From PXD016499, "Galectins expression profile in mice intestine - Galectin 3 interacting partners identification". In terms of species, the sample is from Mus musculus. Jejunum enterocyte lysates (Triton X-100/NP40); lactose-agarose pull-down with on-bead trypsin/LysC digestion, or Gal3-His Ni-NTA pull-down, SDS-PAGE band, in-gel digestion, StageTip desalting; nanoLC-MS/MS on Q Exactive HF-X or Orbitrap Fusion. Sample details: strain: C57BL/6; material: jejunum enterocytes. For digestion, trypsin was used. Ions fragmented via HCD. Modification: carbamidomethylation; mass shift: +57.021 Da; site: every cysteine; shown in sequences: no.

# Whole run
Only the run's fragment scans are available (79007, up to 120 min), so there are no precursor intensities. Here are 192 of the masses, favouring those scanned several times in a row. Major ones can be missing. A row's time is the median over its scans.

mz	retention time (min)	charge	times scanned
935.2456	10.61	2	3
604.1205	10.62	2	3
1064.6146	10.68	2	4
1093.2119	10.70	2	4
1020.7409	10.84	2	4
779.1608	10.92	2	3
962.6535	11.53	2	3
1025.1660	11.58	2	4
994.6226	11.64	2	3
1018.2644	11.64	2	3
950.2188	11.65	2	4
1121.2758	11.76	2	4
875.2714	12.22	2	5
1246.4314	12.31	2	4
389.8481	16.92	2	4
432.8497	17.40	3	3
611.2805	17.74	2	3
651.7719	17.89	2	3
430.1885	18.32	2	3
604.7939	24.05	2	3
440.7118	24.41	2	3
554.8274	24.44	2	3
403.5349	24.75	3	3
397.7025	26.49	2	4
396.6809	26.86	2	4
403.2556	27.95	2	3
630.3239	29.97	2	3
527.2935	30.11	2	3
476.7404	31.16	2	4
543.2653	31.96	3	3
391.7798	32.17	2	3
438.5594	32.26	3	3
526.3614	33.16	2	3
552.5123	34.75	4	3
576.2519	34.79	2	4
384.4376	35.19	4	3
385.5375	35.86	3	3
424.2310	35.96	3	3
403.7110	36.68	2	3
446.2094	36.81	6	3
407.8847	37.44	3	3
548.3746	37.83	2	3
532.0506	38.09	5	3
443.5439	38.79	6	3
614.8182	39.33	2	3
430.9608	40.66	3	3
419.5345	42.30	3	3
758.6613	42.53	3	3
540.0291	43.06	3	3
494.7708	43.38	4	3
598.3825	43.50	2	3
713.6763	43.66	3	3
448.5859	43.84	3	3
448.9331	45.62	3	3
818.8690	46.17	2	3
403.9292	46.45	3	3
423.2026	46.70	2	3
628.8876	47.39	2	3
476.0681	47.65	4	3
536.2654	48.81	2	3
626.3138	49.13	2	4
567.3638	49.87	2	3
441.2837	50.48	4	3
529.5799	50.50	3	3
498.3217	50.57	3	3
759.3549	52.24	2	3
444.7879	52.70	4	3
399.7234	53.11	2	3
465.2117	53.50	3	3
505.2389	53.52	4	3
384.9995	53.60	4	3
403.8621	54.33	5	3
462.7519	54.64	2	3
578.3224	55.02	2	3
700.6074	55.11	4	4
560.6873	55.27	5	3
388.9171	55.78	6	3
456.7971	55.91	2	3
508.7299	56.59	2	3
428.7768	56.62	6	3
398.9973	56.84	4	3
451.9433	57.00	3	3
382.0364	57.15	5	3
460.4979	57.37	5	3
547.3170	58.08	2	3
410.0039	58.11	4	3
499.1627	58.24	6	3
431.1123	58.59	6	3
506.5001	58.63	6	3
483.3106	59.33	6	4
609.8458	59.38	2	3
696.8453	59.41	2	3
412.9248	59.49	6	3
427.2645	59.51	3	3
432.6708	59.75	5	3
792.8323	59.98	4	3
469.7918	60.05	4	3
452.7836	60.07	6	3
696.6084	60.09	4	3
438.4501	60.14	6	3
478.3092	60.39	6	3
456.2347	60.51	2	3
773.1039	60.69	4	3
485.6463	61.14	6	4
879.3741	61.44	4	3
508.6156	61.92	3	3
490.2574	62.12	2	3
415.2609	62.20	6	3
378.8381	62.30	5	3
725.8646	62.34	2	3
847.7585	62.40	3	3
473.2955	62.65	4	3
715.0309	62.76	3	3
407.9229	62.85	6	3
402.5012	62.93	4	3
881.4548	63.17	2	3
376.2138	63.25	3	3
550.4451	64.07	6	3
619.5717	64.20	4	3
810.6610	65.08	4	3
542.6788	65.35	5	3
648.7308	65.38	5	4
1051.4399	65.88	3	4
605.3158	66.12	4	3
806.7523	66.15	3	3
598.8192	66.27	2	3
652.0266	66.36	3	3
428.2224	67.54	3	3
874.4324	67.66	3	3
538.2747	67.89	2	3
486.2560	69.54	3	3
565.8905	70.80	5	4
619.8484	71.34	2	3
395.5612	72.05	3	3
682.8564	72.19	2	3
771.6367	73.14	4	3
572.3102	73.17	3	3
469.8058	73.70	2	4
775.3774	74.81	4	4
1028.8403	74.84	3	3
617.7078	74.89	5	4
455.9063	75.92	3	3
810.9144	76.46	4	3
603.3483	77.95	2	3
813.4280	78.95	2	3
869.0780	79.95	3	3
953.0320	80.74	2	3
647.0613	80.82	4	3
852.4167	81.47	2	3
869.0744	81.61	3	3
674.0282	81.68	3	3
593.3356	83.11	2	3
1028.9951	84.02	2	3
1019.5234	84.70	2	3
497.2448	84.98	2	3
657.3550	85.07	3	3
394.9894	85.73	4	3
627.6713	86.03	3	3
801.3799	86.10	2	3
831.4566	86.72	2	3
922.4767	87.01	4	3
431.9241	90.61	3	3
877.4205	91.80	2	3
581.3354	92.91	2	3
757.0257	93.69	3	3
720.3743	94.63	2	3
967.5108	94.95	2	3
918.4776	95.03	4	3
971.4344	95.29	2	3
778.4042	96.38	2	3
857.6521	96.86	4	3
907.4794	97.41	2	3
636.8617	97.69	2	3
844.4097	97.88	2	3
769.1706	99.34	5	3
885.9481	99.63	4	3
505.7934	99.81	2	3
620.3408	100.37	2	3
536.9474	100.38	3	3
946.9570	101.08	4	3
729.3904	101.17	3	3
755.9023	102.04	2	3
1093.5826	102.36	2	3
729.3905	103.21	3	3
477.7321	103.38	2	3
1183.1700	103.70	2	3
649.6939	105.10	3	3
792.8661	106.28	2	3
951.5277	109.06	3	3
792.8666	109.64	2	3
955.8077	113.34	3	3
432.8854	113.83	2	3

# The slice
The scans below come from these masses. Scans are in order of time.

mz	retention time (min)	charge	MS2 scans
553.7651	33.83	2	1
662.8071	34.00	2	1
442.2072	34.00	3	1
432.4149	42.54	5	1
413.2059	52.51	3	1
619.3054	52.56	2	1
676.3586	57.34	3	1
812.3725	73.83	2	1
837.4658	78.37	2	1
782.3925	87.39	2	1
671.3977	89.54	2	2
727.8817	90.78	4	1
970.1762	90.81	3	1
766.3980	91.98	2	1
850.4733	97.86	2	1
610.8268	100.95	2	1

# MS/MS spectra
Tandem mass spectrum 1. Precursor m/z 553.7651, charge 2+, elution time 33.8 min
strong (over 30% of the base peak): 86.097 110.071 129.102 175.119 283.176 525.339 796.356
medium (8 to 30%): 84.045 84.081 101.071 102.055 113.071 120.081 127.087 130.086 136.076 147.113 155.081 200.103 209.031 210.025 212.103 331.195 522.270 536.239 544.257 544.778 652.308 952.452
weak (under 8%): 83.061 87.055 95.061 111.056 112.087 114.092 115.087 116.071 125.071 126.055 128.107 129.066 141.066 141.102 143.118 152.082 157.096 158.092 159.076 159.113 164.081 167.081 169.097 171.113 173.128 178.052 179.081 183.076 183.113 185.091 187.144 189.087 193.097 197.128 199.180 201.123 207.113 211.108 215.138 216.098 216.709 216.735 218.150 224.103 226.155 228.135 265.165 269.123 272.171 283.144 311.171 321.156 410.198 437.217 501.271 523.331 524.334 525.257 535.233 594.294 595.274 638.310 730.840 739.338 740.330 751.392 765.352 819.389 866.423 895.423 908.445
Sequence: GPGVGSGFSGER
Estimated confidence: 99%
Identified fragments: 84.045 is immonium E-H2O | 102.055 is immonium E | 112.087 is immonium R-NH3 | 120.081 is immonium F | 127.087 is a2 | 155.081 is b2 | 158.092 is y1-NH3 | 175.119 is y1 | 212.103 is b3 | 283.176 is a4 | 311.171 is b4 | 437.217 is b6-H2O | 525.257 is y11²⁺ | 595.274 is y5 | 652.308 is y6 | 739.338 is y7 | 796.356 is y8 | 895.423 is y9 | 952.452 is y10

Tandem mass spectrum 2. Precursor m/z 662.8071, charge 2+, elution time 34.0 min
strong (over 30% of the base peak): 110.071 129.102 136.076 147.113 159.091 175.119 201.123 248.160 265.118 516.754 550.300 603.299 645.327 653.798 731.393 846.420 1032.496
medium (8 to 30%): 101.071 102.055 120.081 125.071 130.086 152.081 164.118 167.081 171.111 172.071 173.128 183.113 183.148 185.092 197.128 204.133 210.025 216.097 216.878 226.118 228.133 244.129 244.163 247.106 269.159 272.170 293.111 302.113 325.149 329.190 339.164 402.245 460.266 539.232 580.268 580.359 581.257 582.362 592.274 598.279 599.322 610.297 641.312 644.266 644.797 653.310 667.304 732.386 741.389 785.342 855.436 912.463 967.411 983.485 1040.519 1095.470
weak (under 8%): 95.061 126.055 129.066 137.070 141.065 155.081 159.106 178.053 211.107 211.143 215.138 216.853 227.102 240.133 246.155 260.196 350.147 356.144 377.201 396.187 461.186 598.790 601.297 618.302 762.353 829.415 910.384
Sequence: EYWDKPEETK
Estimated confidence: 99%
Identified fragments: 102.055 is a1 | 129.102 is y1-H2O | 130.086 is y1-NH3 | 136.076 is immonium Y | 147.113 is y1 | 159.091 is immonium W | 248.160 is y2 | 265.118 is a2 | 293.111 is b2 | 356.144 is internal PEE | 377.201 is y3 | 461.186 is b3-H2O | 516.754 is y8²⁺ | 539.232 is b8²⁺ | 598.279 is y9²⁺ | 603.299 is y5 | 653.798 is p-H2O²⁺ | 731.393 is y6 | 846.420 is y7 | 1032.496 is y8

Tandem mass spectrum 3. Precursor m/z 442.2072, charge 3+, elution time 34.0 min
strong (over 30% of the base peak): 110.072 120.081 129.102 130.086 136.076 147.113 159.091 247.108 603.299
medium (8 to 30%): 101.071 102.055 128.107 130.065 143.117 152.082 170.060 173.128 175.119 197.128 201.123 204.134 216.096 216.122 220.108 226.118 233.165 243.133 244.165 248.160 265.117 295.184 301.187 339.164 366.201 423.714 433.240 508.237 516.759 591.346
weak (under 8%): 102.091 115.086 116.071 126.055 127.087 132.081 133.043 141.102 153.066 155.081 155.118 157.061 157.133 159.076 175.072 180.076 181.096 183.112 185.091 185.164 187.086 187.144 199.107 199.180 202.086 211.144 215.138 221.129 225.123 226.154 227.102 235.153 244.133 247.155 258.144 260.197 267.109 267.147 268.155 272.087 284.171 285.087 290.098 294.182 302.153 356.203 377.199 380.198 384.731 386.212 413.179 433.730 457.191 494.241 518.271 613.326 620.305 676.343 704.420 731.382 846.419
The same neutral mass as scan 2, at another charge and at about the same time. Recurring here: scan 2's y1, y2, y3, y5 and y7.
Sequence: EYWDKPEETK
Estimated confidence: 99%
Identified fragments: 102.055 is a1 | 116.071 is y2-NH3²⁺ | 129.102 is y1-H2O | 130.086 is y1-NH3 | 136.076 is immonium Y | 147.113 is y1 | 159.091 is immonium W | 248.160 is y2 | 265.117 is a2 | 302.153 is y5²⁺ | 366.201 is y6²⁺ | 377.199 is y3 | 423.714 is y7²⁺ | 457.191 is internal PEET | 508.237 is y8-NH3²⁺ | 603.299 is y5 | 846.419 is y7

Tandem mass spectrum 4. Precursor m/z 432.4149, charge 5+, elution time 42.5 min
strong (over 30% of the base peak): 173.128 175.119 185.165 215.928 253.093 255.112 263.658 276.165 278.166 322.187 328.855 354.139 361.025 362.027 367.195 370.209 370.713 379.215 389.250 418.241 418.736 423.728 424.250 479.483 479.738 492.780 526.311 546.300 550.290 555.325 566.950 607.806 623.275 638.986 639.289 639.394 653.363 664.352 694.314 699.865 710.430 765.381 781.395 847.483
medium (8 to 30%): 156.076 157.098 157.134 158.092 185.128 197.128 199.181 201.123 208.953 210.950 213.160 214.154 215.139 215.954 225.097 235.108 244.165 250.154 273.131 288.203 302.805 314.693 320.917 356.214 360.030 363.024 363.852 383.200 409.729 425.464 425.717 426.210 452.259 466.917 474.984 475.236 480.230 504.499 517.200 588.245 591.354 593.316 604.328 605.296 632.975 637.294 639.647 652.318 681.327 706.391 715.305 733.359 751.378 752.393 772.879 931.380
Sequence: SGVTDHYALDDHHALHLTR
Estimated confidence: 99%
Identified fragments: 158.092 is y1-NH3 | 175.119 is y1 | 263.658 is y4²⁺ | 276.165 is y2 | 322.187 is internal HAL | 328.855 is y8³⁺ | 354.139 is internal TDH | 367.195 is y9³⁺ | 389.250 is y3 | 424.250 is y7²⁺ | 466.917 is y12³⁺ | 492.780 is y8²⁺ | 517.200 is internal TDHY | 526.311 is y4 | 550.290 is y9²⁺ | 566.950 is y14³⁺ | 605.296 is y15³⁺ | 607.806 is y10²⁺ | 638.986 is y16³⁺ | 639.394 is y5 | 664.352 is y11²⁺ | 699.865 is y12²⁺ | 710.430 is y6 | 772.879 is y13-NH3²⁺ | 781.395 is y13²⁺ | 847.483 is y7

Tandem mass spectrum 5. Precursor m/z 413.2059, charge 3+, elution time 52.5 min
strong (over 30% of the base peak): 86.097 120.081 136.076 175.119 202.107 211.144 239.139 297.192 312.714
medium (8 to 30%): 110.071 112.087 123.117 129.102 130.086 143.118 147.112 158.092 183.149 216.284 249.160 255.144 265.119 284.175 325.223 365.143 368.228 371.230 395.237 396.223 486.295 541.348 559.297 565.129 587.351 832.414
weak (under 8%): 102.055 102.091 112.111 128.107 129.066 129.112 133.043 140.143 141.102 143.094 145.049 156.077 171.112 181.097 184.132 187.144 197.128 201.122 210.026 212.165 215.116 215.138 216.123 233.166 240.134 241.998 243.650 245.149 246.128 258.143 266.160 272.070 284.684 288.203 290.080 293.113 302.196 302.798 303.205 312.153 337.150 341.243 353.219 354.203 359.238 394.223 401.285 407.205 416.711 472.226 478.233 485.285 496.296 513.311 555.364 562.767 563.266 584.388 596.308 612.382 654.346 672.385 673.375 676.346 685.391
Sequence: LYECLFQHK
Estimated confidence: 99%
Identified fragments: 86.097 is immonium L/I | 102.055 is immonium E | 110.071 is immonium H | 120.081 is immonium F | 129.102 is y1-H2O | 130.086 is y1-NH3 | 133.043 is immonium C(cam) | 136.076 is immonium Y | 147.112 is y1 | 249.160 is a2 | 266.160 is y2-H2O | 284.175 is y2 | 394.223 is y3-H2O | 407.205 is p-H2O³⁺ | 416.711 is y6²⁺ | 472.226 is y7-H2O²⁺ | 559.297 is y4 | 562.767 is y8²⁺ | 672.385 is y5 | 832.414 is y6

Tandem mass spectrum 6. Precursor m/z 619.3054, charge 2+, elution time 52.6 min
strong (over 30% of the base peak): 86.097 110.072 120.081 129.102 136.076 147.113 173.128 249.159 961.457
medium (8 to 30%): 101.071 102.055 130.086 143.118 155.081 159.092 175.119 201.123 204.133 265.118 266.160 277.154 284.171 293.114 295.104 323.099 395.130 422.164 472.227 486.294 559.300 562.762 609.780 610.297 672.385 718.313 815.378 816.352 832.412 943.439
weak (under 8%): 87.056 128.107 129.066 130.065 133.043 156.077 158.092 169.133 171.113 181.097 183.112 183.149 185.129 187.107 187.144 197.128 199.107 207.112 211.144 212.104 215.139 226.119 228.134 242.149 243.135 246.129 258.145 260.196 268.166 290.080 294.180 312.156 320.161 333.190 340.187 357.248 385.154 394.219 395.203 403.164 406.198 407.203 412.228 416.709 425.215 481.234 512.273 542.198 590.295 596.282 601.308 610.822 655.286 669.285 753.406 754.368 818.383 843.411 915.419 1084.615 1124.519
Same neutral mass as scan 5, in a different charge state and at about the same time. Recurring here: scan 5's y1, y2, y4, y5, y6, y6²⁺ and y8²⁺.
Sequence: LYECLFQHK
Estimated confidence: 99%
Identified fragments: 86.097 is immonium L/I | 101.071 is immonium Q | 102.055 is immonium E | 110.072 is immonium H | 120.081 is immonium F | 129.102 is y1-H2O | 130.086 is y1-NH3 | 133.043 is immonium C(cam) | 136.076 is immonium Y | 147.113 is y1 | 249.159 is a2 | 265.118 is internal YE-CO | 266.160 is y2-H2O | 277.154 is b2 | 284.171 is y2 | 290.080 is internal EC | 293.114 is internal YE | 385.154 is internal ECL-H2O | 394.219 is y3-H2O | 395.203 is y3-NH3 | 403.164 is internal ECL | 406.198 is b3 | 412.228 is y3 | 416.709 is y6²⁺ | 472.227 is y7-H2O²⁺ | 481.234 is y7²⁺ | 559.300 is y4 | 562.762 is y8²⁺ | 610.297 is p-H2O²⁺ | 672.385 is y5 | 815.378 is y6-NH3 | 832.412 is y6 | 943.439 is y7-H2O | 961.457 is y7 | 1124.519 is y8

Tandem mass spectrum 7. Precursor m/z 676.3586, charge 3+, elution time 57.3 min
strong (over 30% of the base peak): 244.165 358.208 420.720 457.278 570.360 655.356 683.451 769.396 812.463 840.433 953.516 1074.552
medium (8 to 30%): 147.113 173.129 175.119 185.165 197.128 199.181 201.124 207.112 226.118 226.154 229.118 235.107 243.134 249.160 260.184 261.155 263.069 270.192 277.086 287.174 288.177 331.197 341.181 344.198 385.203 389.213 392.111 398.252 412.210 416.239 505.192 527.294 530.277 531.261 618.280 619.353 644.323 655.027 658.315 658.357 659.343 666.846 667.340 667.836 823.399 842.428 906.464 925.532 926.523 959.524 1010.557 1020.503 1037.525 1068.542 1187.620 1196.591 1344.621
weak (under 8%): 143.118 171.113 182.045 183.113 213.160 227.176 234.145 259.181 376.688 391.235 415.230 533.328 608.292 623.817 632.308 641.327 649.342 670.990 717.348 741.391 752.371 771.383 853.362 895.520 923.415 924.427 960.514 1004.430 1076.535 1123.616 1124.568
Sequence: RLQEQNAIDM(ox)EIIVNPK
Estimated confidence: 99%
Identified fragments: 147.113 is y1 | 185.165 is internal IV-CO | 199.181 is internal II-CO | 201.124 is internal ID-CO | 213.160 is internal IV | 226.154 is y2-H2O | 227.176 is internal II | 229.118 is internal ID | 243.134 is internal EI | 244.165 is y2 | 263.069 is internal DM(ox) | 270.192 is b2 | 277.086 is internal M(ox)E | 341.181 is y3-NH3 | 358.208 is y3 | 376.688 is b6-NH3²⁺ | 385.203 is b6²⁺ | 392.111 is internal DM(ox)E | 398.252 is b3 | 412.210 is b7-NH3²⁺ | 420.720 is b7²⁺ | 457.278 is y4 | 527.294 is b4 | 570.360 is y5 | 608.292 is b10²⁺ | 655.027 is p-CH4SO³⁺ | 655.356 is b5 | 683.451 is y6 | 752.371 is b6-NH3 | 769.396 is b6 | 823.399 is b7-NH3 | 840.433 is b7 | 895.520 is y8-CH4SO | 953.516 is b8 | 959.524 is y8 | 1010.557 is y9-CH4SO | 1068.542 is b9 | 1074.552 is y9 | 1344.621 is b11

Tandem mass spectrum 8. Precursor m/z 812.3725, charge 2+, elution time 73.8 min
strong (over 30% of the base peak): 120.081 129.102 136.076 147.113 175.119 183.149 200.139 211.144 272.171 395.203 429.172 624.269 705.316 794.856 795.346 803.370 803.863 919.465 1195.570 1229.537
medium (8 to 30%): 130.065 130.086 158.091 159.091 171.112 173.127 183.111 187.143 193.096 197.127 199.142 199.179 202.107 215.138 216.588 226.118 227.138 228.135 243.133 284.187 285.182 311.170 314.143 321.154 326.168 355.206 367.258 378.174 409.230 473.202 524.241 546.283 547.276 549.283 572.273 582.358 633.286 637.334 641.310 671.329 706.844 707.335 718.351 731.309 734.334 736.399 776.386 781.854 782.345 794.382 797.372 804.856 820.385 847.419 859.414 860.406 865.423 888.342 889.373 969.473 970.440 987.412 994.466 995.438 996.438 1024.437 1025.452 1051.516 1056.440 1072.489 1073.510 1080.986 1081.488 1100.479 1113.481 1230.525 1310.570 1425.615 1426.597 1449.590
Sequence: (ac)-RDDGSWEVIEGYR
Estimated confidence: 85%
Identified fragments: 136.076 is immonium Y | 158.091 is y1-NH3 | 159.091 is immonium W | 175.119 is y1 | 314.143 is b2 | 321.154 is y2-NH3 | 378.174 is y3-NH3 | 395.203 is y3 | 429.172 is b3 | 524.241 is y4 | 637.334 is y5 | 736.399 is y6 | 803.370 is p-H2O²⁺ | 803.863 is p-NH3²⁺ | 847.419 is y7-H2O | 888.342 is b7 | 987.412 is b8 | 1051.516 is y8 | 1195.570 is y10 | 1229.537 is b10 | 1425.615 is y12

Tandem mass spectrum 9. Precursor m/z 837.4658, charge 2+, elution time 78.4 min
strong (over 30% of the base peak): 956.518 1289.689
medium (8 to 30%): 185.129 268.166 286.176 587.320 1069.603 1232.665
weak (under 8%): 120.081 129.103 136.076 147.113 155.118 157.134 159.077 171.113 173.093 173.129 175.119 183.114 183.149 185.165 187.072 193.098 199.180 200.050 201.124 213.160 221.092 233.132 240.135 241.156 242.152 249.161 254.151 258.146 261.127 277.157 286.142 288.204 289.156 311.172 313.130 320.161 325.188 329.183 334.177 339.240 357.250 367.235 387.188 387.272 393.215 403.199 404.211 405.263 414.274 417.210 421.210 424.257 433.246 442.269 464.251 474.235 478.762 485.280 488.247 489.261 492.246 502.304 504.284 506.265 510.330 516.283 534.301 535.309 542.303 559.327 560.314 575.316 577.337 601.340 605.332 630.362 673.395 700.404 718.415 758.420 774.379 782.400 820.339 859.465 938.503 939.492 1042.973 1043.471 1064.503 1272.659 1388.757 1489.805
Sequence: IATVGYLPTQQDVLR
Estimated confidence: 99%
Identified fragments: 136.076 is immonium Y | 157.134 is a2 | 173.093 is internal AT | 173.129 is internal TV-CO | 175.119 is y1 | 183.114 is internal TV-H2O | 185.129 is b2 | 185.165 is internal VL-CO | 193.098 is internal GY-CO | 201.124 is internal TV | 213.160 is internal VL | 221.092 is internal GY | 240.135 is internal TVG-H2O | 249.161 is internal YL-CO | 258.146 is internal TVG | 268.166 is b3-H2O | 277.157 is internal YL | 286.176 is b3 | 288.204 is y2 | 320.161 is internal VGY | 329.183 is internal ATVG | 334.177 is internal GYL | 367.235 is b4-H2O | 387.272 is y3 | 414.274 is a5 | 421.210 is internal TVGY | 424.257 is b5-H2O | 433.246 is internal VGYL | 442.269 is b5 | 478.762 is y8²⁺ | 502.304 is y4 | 535.309 is y9²⁺ | 577.337 is a6 | 587.320 is b6-H2O | 605.332 is b6 | 630.362 is y5 | 700.404 is b7-H2O | 718.415 is b7 | 758.420 is y6 | 859.465 is y7 | 938.503 is y8-H2O | 939.492 is y8-NH3 | 956.518 is y8 | 1069.603 is y9 | 1232.665 is y10 | 1272.659 is y11-NH3 | 1289.689 is y11 | 1388.757 is y12 | 1489.805 is y13

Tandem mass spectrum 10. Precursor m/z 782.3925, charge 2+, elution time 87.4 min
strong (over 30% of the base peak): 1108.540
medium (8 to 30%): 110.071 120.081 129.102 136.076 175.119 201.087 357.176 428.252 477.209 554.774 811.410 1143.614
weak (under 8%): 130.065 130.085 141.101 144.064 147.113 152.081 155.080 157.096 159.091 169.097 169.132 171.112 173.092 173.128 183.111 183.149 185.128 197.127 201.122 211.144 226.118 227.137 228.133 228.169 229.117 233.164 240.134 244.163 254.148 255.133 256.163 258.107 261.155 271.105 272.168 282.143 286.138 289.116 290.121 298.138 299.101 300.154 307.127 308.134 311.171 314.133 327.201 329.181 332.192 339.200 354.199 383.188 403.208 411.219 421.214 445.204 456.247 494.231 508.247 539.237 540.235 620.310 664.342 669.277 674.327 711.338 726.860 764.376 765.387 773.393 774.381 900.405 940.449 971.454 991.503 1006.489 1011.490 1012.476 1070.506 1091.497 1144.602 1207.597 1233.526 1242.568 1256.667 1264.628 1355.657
Sequence: AEVGVPAEFGIW(diox)TR
Estimated confidence: 90%
Identified fragments: 120.081 is immonium F | 129.102 is internal VG-CO | 141.101 is internal PA-CO | 157.096 is internal VG | 159.091 is immonium W | 169.097 is internal PA | 169.132 is internal VP-CO | 171.112 is internal GI | 173.092 is a2 | 175.119 is y1 | 197.127 is internal VP | 201.087 is b2 | 201.122 is internal EV-CO | 229.117 is internal EV | 254.148 is internal GVP | 256.163 is internal VGV | 282.143 is b3-H2O | 286.138 is internal EVG | 298.138 is internal PAE | 300.154 is b3 | 329.181 is a4 | 357.176 is b4 | 428.252 is a5 | 445.204 is internal PAEF | 456.247 is b5 | 477.209 is y3-NH3 | 494.231 is y3 | 554.774 is y9²⁺ | 664.342 is y5 | 773.393 is p-H2O²⁺ | 811.410 is y6 | 940.449 is y7 | 1011.490 is y8 | 1108.540 is y9 | 1207.597 is y10 | 1264.628 is y11

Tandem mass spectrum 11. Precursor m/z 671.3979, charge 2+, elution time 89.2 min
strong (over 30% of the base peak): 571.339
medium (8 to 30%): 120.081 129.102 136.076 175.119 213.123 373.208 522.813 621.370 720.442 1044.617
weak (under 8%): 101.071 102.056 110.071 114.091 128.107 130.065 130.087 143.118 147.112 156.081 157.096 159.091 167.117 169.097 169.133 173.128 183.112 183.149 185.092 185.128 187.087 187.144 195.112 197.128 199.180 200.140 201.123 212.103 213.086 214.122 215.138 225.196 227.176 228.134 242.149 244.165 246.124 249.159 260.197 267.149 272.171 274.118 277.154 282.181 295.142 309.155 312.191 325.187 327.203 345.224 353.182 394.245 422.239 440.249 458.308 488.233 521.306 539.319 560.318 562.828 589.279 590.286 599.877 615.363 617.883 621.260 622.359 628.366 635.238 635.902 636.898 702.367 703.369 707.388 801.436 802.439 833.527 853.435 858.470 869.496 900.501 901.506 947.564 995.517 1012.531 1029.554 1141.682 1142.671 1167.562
Sequence: LSPPNIVYIGLR
Estimated confidence: 99%
Identified fragments: 136.076 is immonium Y | 157.096 is internal SP-CO | 167.117 is internal PP-CO | 173.128 is a2 | 175.119 is y1 | 183.112 is b2-H2O | 185.092 is internal SP | 195.112 is internal PP | 200.140 is internal NI-CO | 201.123 is b2 | 212.103 is internal PN | 228.134 is internal NI | 249.159 is internal YI-CO | 277.154 is internal YI | 309.155 is internal PPN | 325.187 is internal PNI | 327.203 is internal NIV | 345.224 is y3 | 422.239 is internal PPNI | 458.308 is y4 | 521.306 is internal PPNIV | 522.813 is y9²⁺ | 562.828 is y10-NH3²⁺ | 571.339 is y10²⁺ | 621.370 is y5 | 622.359 is b6 | 720.442 is y6 | 833.527 is y7 | 947.564 is y8 | 1044.617 is y9 | 1141.682 is y10

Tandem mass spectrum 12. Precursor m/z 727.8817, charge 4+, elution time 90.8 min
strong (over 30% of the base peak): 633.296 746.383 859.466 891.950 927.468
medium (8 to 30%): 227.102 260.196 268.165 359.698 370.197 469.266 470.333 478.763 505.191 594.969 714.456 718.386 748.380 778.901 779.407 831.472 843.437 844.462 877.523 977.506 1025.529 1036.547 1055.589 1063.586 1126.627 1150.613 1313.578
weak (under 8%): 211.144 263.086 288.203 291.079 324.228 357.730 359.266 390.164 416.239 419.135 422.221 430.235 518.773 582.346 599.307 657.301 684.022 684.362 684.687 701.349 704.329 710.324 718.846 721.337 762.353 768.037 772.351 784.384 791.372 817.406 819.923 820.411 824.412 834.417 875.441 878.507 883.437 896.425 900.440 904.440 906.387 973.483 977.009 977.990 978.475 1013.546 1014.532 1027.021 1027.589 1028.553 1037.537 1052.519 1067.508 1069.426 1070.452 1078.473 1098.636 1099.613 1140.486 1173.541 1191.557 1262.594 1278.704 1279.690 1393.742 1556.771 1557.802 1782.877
Sequence: FAREEIIPVAPEYDKSGEYPFPLIK
Estimated confidence: 99%
Identified fragments: 211.144 is internal IP | 227.102 is internal PE | 260.196 is y2 | 268.165 is internal PVA | 324.228 is internal IIP | 357.730 is y6²⁺ | 390.164 is internal PEY | 430.235 is b7²⁺ | 470.333 is y4 | 478.763 is b8²⁺ | 505.191 is internal PEYD | 594.969 is y15³⁺ | 633.296 is b5 | 684.022 is y18³⁺ | 684.362 is y18³⁺ iso1 | 714.456 is y6 | 718.386 is a6 | 746.383 is b6 | 778.901 is y13²⁺ | 779.407 is y13²⁺ iso1 | 831.472 is a7 | 834.417 is y14-H2O²⁺ | 859.466 is b7 | 877.523 is y7 | 883.437 is y15-NH3²⁺ | 891.950 is y15²⁺ | 927.468 is y16²⁺ | 977.009 is y17²⁺ | 977.506 is y17²⁺ iso1 | 1025.529 is y18²⁺ | 1027.589 is a9 | 1055.589 is b9 | 1063.586 is y9 | 1098.636 is a10 | 1126.627 is b10 | 1150.613 is y10 | 1278.704 is y11 | 1393.742 is y12 | 1782.877 is y15

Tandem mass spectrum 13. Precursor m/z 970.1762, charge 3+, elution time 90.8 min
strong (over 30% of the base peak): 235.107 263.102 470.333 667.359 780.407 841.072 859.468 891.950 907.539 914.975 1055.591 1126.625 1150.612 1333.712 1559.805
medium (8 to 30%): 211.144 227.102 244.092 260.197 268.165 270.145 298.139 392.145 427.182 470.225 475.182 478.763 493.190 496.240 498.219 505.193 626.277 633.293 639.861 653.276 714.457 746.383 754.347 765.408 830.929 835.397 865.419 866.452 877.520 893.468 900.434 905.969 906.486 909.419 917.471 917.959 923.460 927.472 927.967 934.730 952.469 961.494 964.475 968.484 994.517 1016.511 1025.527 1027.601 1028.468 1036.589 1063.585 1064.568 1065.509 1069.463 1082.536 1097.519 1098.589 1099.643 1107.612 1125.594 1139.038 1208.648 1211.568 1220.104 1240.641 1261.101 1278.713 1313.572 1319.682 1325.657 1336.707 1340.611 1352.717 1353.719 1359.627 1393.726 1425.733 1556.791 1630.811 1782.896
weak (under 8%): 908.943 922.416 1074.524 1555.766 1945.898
Same neutral mass as scan 12, in a different charge state and at about the same time. The peaks in common include scan 12's y9, y10, y11, y12, y15, y15²⁺, y16²⁺ and y18²⁺.
Sequence: FAREEIIPVAPEYDKSGEYPFPLIK
Estimated confidence: 99%
Identified fragments: 260.197 is y2 | 268.165 is internal PVA | 298.139 is internal APE | 470.333 is y4 | 478.763 is b8²⁺ | 505.193 is internal PEYD | 633.293 is b5 | 639.861 is y11²⁺ | 714.457 is y6 | 746.383 is b6 | 859.468 is b7 | 877.520 is y7 | 891.950 is y15²⁺ | 914.975 is b16-NH3²⁺ | 923.460 is b16²⁺ | 927.472 is y16²⁺ | 927.967 is y16²⁺ iso1 | 968.484 is y17-NH3²⁺ | 1016.511 is b18²⁺ | 1025.527 is y18²⁺ | 1055.591 is b9 | 1063.585 is y9 | 1126.625 is b10 | 1150.612 is y10 | 1211.568 is b21-NH3²⁺ | 1220.104 is b21²⁺ | 1278.713 is y11 | 1336.707 is y23-H2O²⁺ | 1352.717 is b12 | 1353.719 is b12 iso1 | 1393.726 is y12 | 1556.791 is y13 | 1630.811 is b14 | 1782.896 is y15

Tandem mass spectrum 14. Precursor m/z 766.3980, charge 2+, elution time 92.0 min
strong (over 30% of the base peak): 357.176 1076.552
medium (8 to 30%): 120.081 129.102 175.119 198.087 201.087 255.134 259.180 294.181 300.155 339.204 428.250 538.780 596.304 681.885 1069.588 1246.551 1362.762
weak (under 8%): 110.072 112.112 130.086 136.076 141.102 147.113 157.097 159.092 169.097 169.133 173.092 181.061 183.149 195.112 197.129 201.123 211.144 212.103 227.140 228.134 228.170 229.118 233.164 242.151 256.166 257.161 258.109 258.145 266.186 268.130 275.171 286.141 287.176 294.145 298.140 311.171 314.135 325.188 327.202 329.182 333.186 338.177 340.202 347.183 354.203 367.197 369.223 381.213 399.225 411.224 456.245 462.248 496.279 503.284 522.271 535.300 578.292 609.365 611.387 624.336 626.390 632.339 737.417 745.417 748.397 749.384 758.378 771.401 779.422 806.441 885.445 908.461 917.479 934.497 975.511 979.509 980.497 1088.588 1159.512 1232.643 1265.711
Compared with scan 10, the neutral mass is about 31.99 Da lighter. Shared peaks include scan 10's b2, b3, b4, b5 and y1. Shifted by that mass: scan 10's y3 to 462.248, y6 to 779.422, y7 to 908.461, y8 to 979.509, y9 to 1076.552.
Sequence: AEVGVPAEFGIWTR
Estimated confidence: 99%
Identified fragments: 120.081 is immonium F | 159.092 is immonium W | 173.092 is a2 | 175.119 is y1 | 201.087 is b2 | 256.166 is internal VGV | 268.130 is internal EVG-H2O | 286.141 is internal EVG | 298.140 is internal PAE | 300.155 is b3 | 325.188 is internal GVPA | 329.182 is a4 | 357.176 is b4 | 428.250 is a5 | 456.245 is b5 | 462.248 is y3 | 538.780 is y9²⁺ | 624.336 is b7 | 779.422 is y6 | 908.461 is y7 | 979.509 is y8 | 1076.552 is y9 | 1232.643 is y11

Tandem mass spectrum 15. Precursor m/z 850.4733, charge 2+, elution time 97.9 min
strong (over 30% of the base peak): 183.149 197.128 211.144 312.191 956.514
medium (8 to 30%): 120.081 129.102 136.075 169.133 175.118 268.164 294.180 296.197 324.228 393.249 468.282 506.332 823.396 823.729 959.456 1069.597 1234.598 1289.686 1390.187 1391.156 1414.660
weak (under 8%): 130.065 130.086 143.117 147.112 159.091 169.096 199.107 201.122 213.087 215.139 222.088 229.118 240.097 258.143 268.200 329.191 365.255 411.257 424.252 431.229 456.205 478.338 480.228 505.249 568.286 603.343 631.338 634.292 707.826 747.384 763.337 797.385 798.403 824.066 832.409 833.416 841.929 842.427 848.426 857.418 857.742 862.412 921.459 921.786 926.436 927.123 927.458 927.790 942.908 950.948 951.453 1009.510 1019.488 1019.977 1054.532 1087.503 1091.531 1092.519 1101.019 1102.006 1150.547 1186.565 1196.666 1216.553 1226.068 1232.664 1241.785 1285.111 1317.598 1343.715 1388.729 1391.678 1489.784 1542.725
Against scan 9, this peptide measures about 26.02 Da heavier. The peaks in common include that scan's y1, y8, y9, y10, y11, y12 and y13. Moved by the same mass: scan 9's b2 to 211.144, b3 to 312.191, b5 to 468.282, b6 to 631.338.
Sequence: (+26)-IATVGYLPTQQDVLR
Estimated confidence: 90%
Identified fragments: 136.075 is immonium Y | 175.118 is y1 | 183.149 is a2 | 211.144 is b2 | 258.143 is internal TVG | 294.180 is b3-H2O | 312.191 is b3 | 393.249 is b4-H2O | 411.257 is b4 | 431.229 is internal GYLP | 468.282 is b5 | 631.338 is b6 | 842.427 is y7-NH3 | 956.514 is y8 | 1069.597 is y9 | 1232.664 is y10 | 1289.686 is y11 | 1388.729 is y12 | 1489.784 is y13

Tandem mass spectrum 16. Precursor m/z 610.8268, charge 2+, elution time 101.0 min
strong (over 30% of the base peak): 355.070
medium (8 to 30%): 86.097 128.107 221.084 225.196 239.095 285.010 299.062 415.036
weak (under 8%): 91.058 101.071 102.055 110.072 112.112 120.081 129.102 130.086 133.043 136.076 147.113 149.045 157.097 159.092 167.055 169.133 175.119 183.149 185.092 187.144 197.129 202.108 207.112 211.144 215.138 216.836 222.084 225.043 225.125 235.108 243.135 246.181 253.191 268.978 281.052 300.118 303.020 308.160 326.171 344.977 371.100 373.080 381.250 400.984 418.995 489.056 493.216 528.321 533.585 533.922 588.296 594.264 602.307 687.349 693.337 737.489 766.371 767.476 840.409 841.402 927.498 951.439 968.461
Sequence: (+26)-LLQFVTGTCR
Estimated confidence: 75%
Identified fragments: 86.097 is immonium L/I | 101.071 is immonium Q | 112.112 is a1 | 120.081 is immonium F | 133.043 is immonium C(cam) | 175.119 is y1 | 225.196 is a2 | 253.191 is b2 | 381.250 is b3 | 493.216 is y4 | 528.321 is b4 | 594.264 is y5 | 602.307 is p-NH3²⁺ | 693.337 is y6 | 840.409 is y7 | 951.439 is y8-NH3 | 968.461 is y8

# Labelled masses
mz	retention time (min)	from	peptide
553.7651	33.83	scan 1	GPGVGSGFSGER
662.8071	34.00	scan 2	EYWDKPEETK
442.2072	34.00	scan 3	EYWDKPEETK
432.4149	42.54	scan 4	SGVTDHYALDDHHALHLTR
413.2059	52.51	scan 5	LYECLFQHK
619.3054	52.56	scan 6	LYECLFQHK
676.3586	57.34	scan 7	RLQEQNAIDM(ox)EIIVNPK
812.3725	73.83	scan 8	(ac)-RDDGSWEVIEGYR
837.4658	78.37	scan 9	IATVGYLPTQQDVLR
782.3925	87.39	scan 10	AEVGVPAEFGIW(diox)TR
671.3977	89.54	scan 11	LSPPNIVYIGLR
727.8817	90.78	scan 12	FAREEIIPVAPEYDKSGEYPFPLIK
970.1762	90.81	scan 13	FAREEIIPVAPEYDKSGEYPFPLIK
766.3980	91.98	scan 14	AEVGVPAEFGIWTR
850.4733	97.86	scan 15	(+26)-IATVGYLPTQQDVLR
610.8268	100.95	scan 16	(+26)-LLQFVTGTCR (uncertain)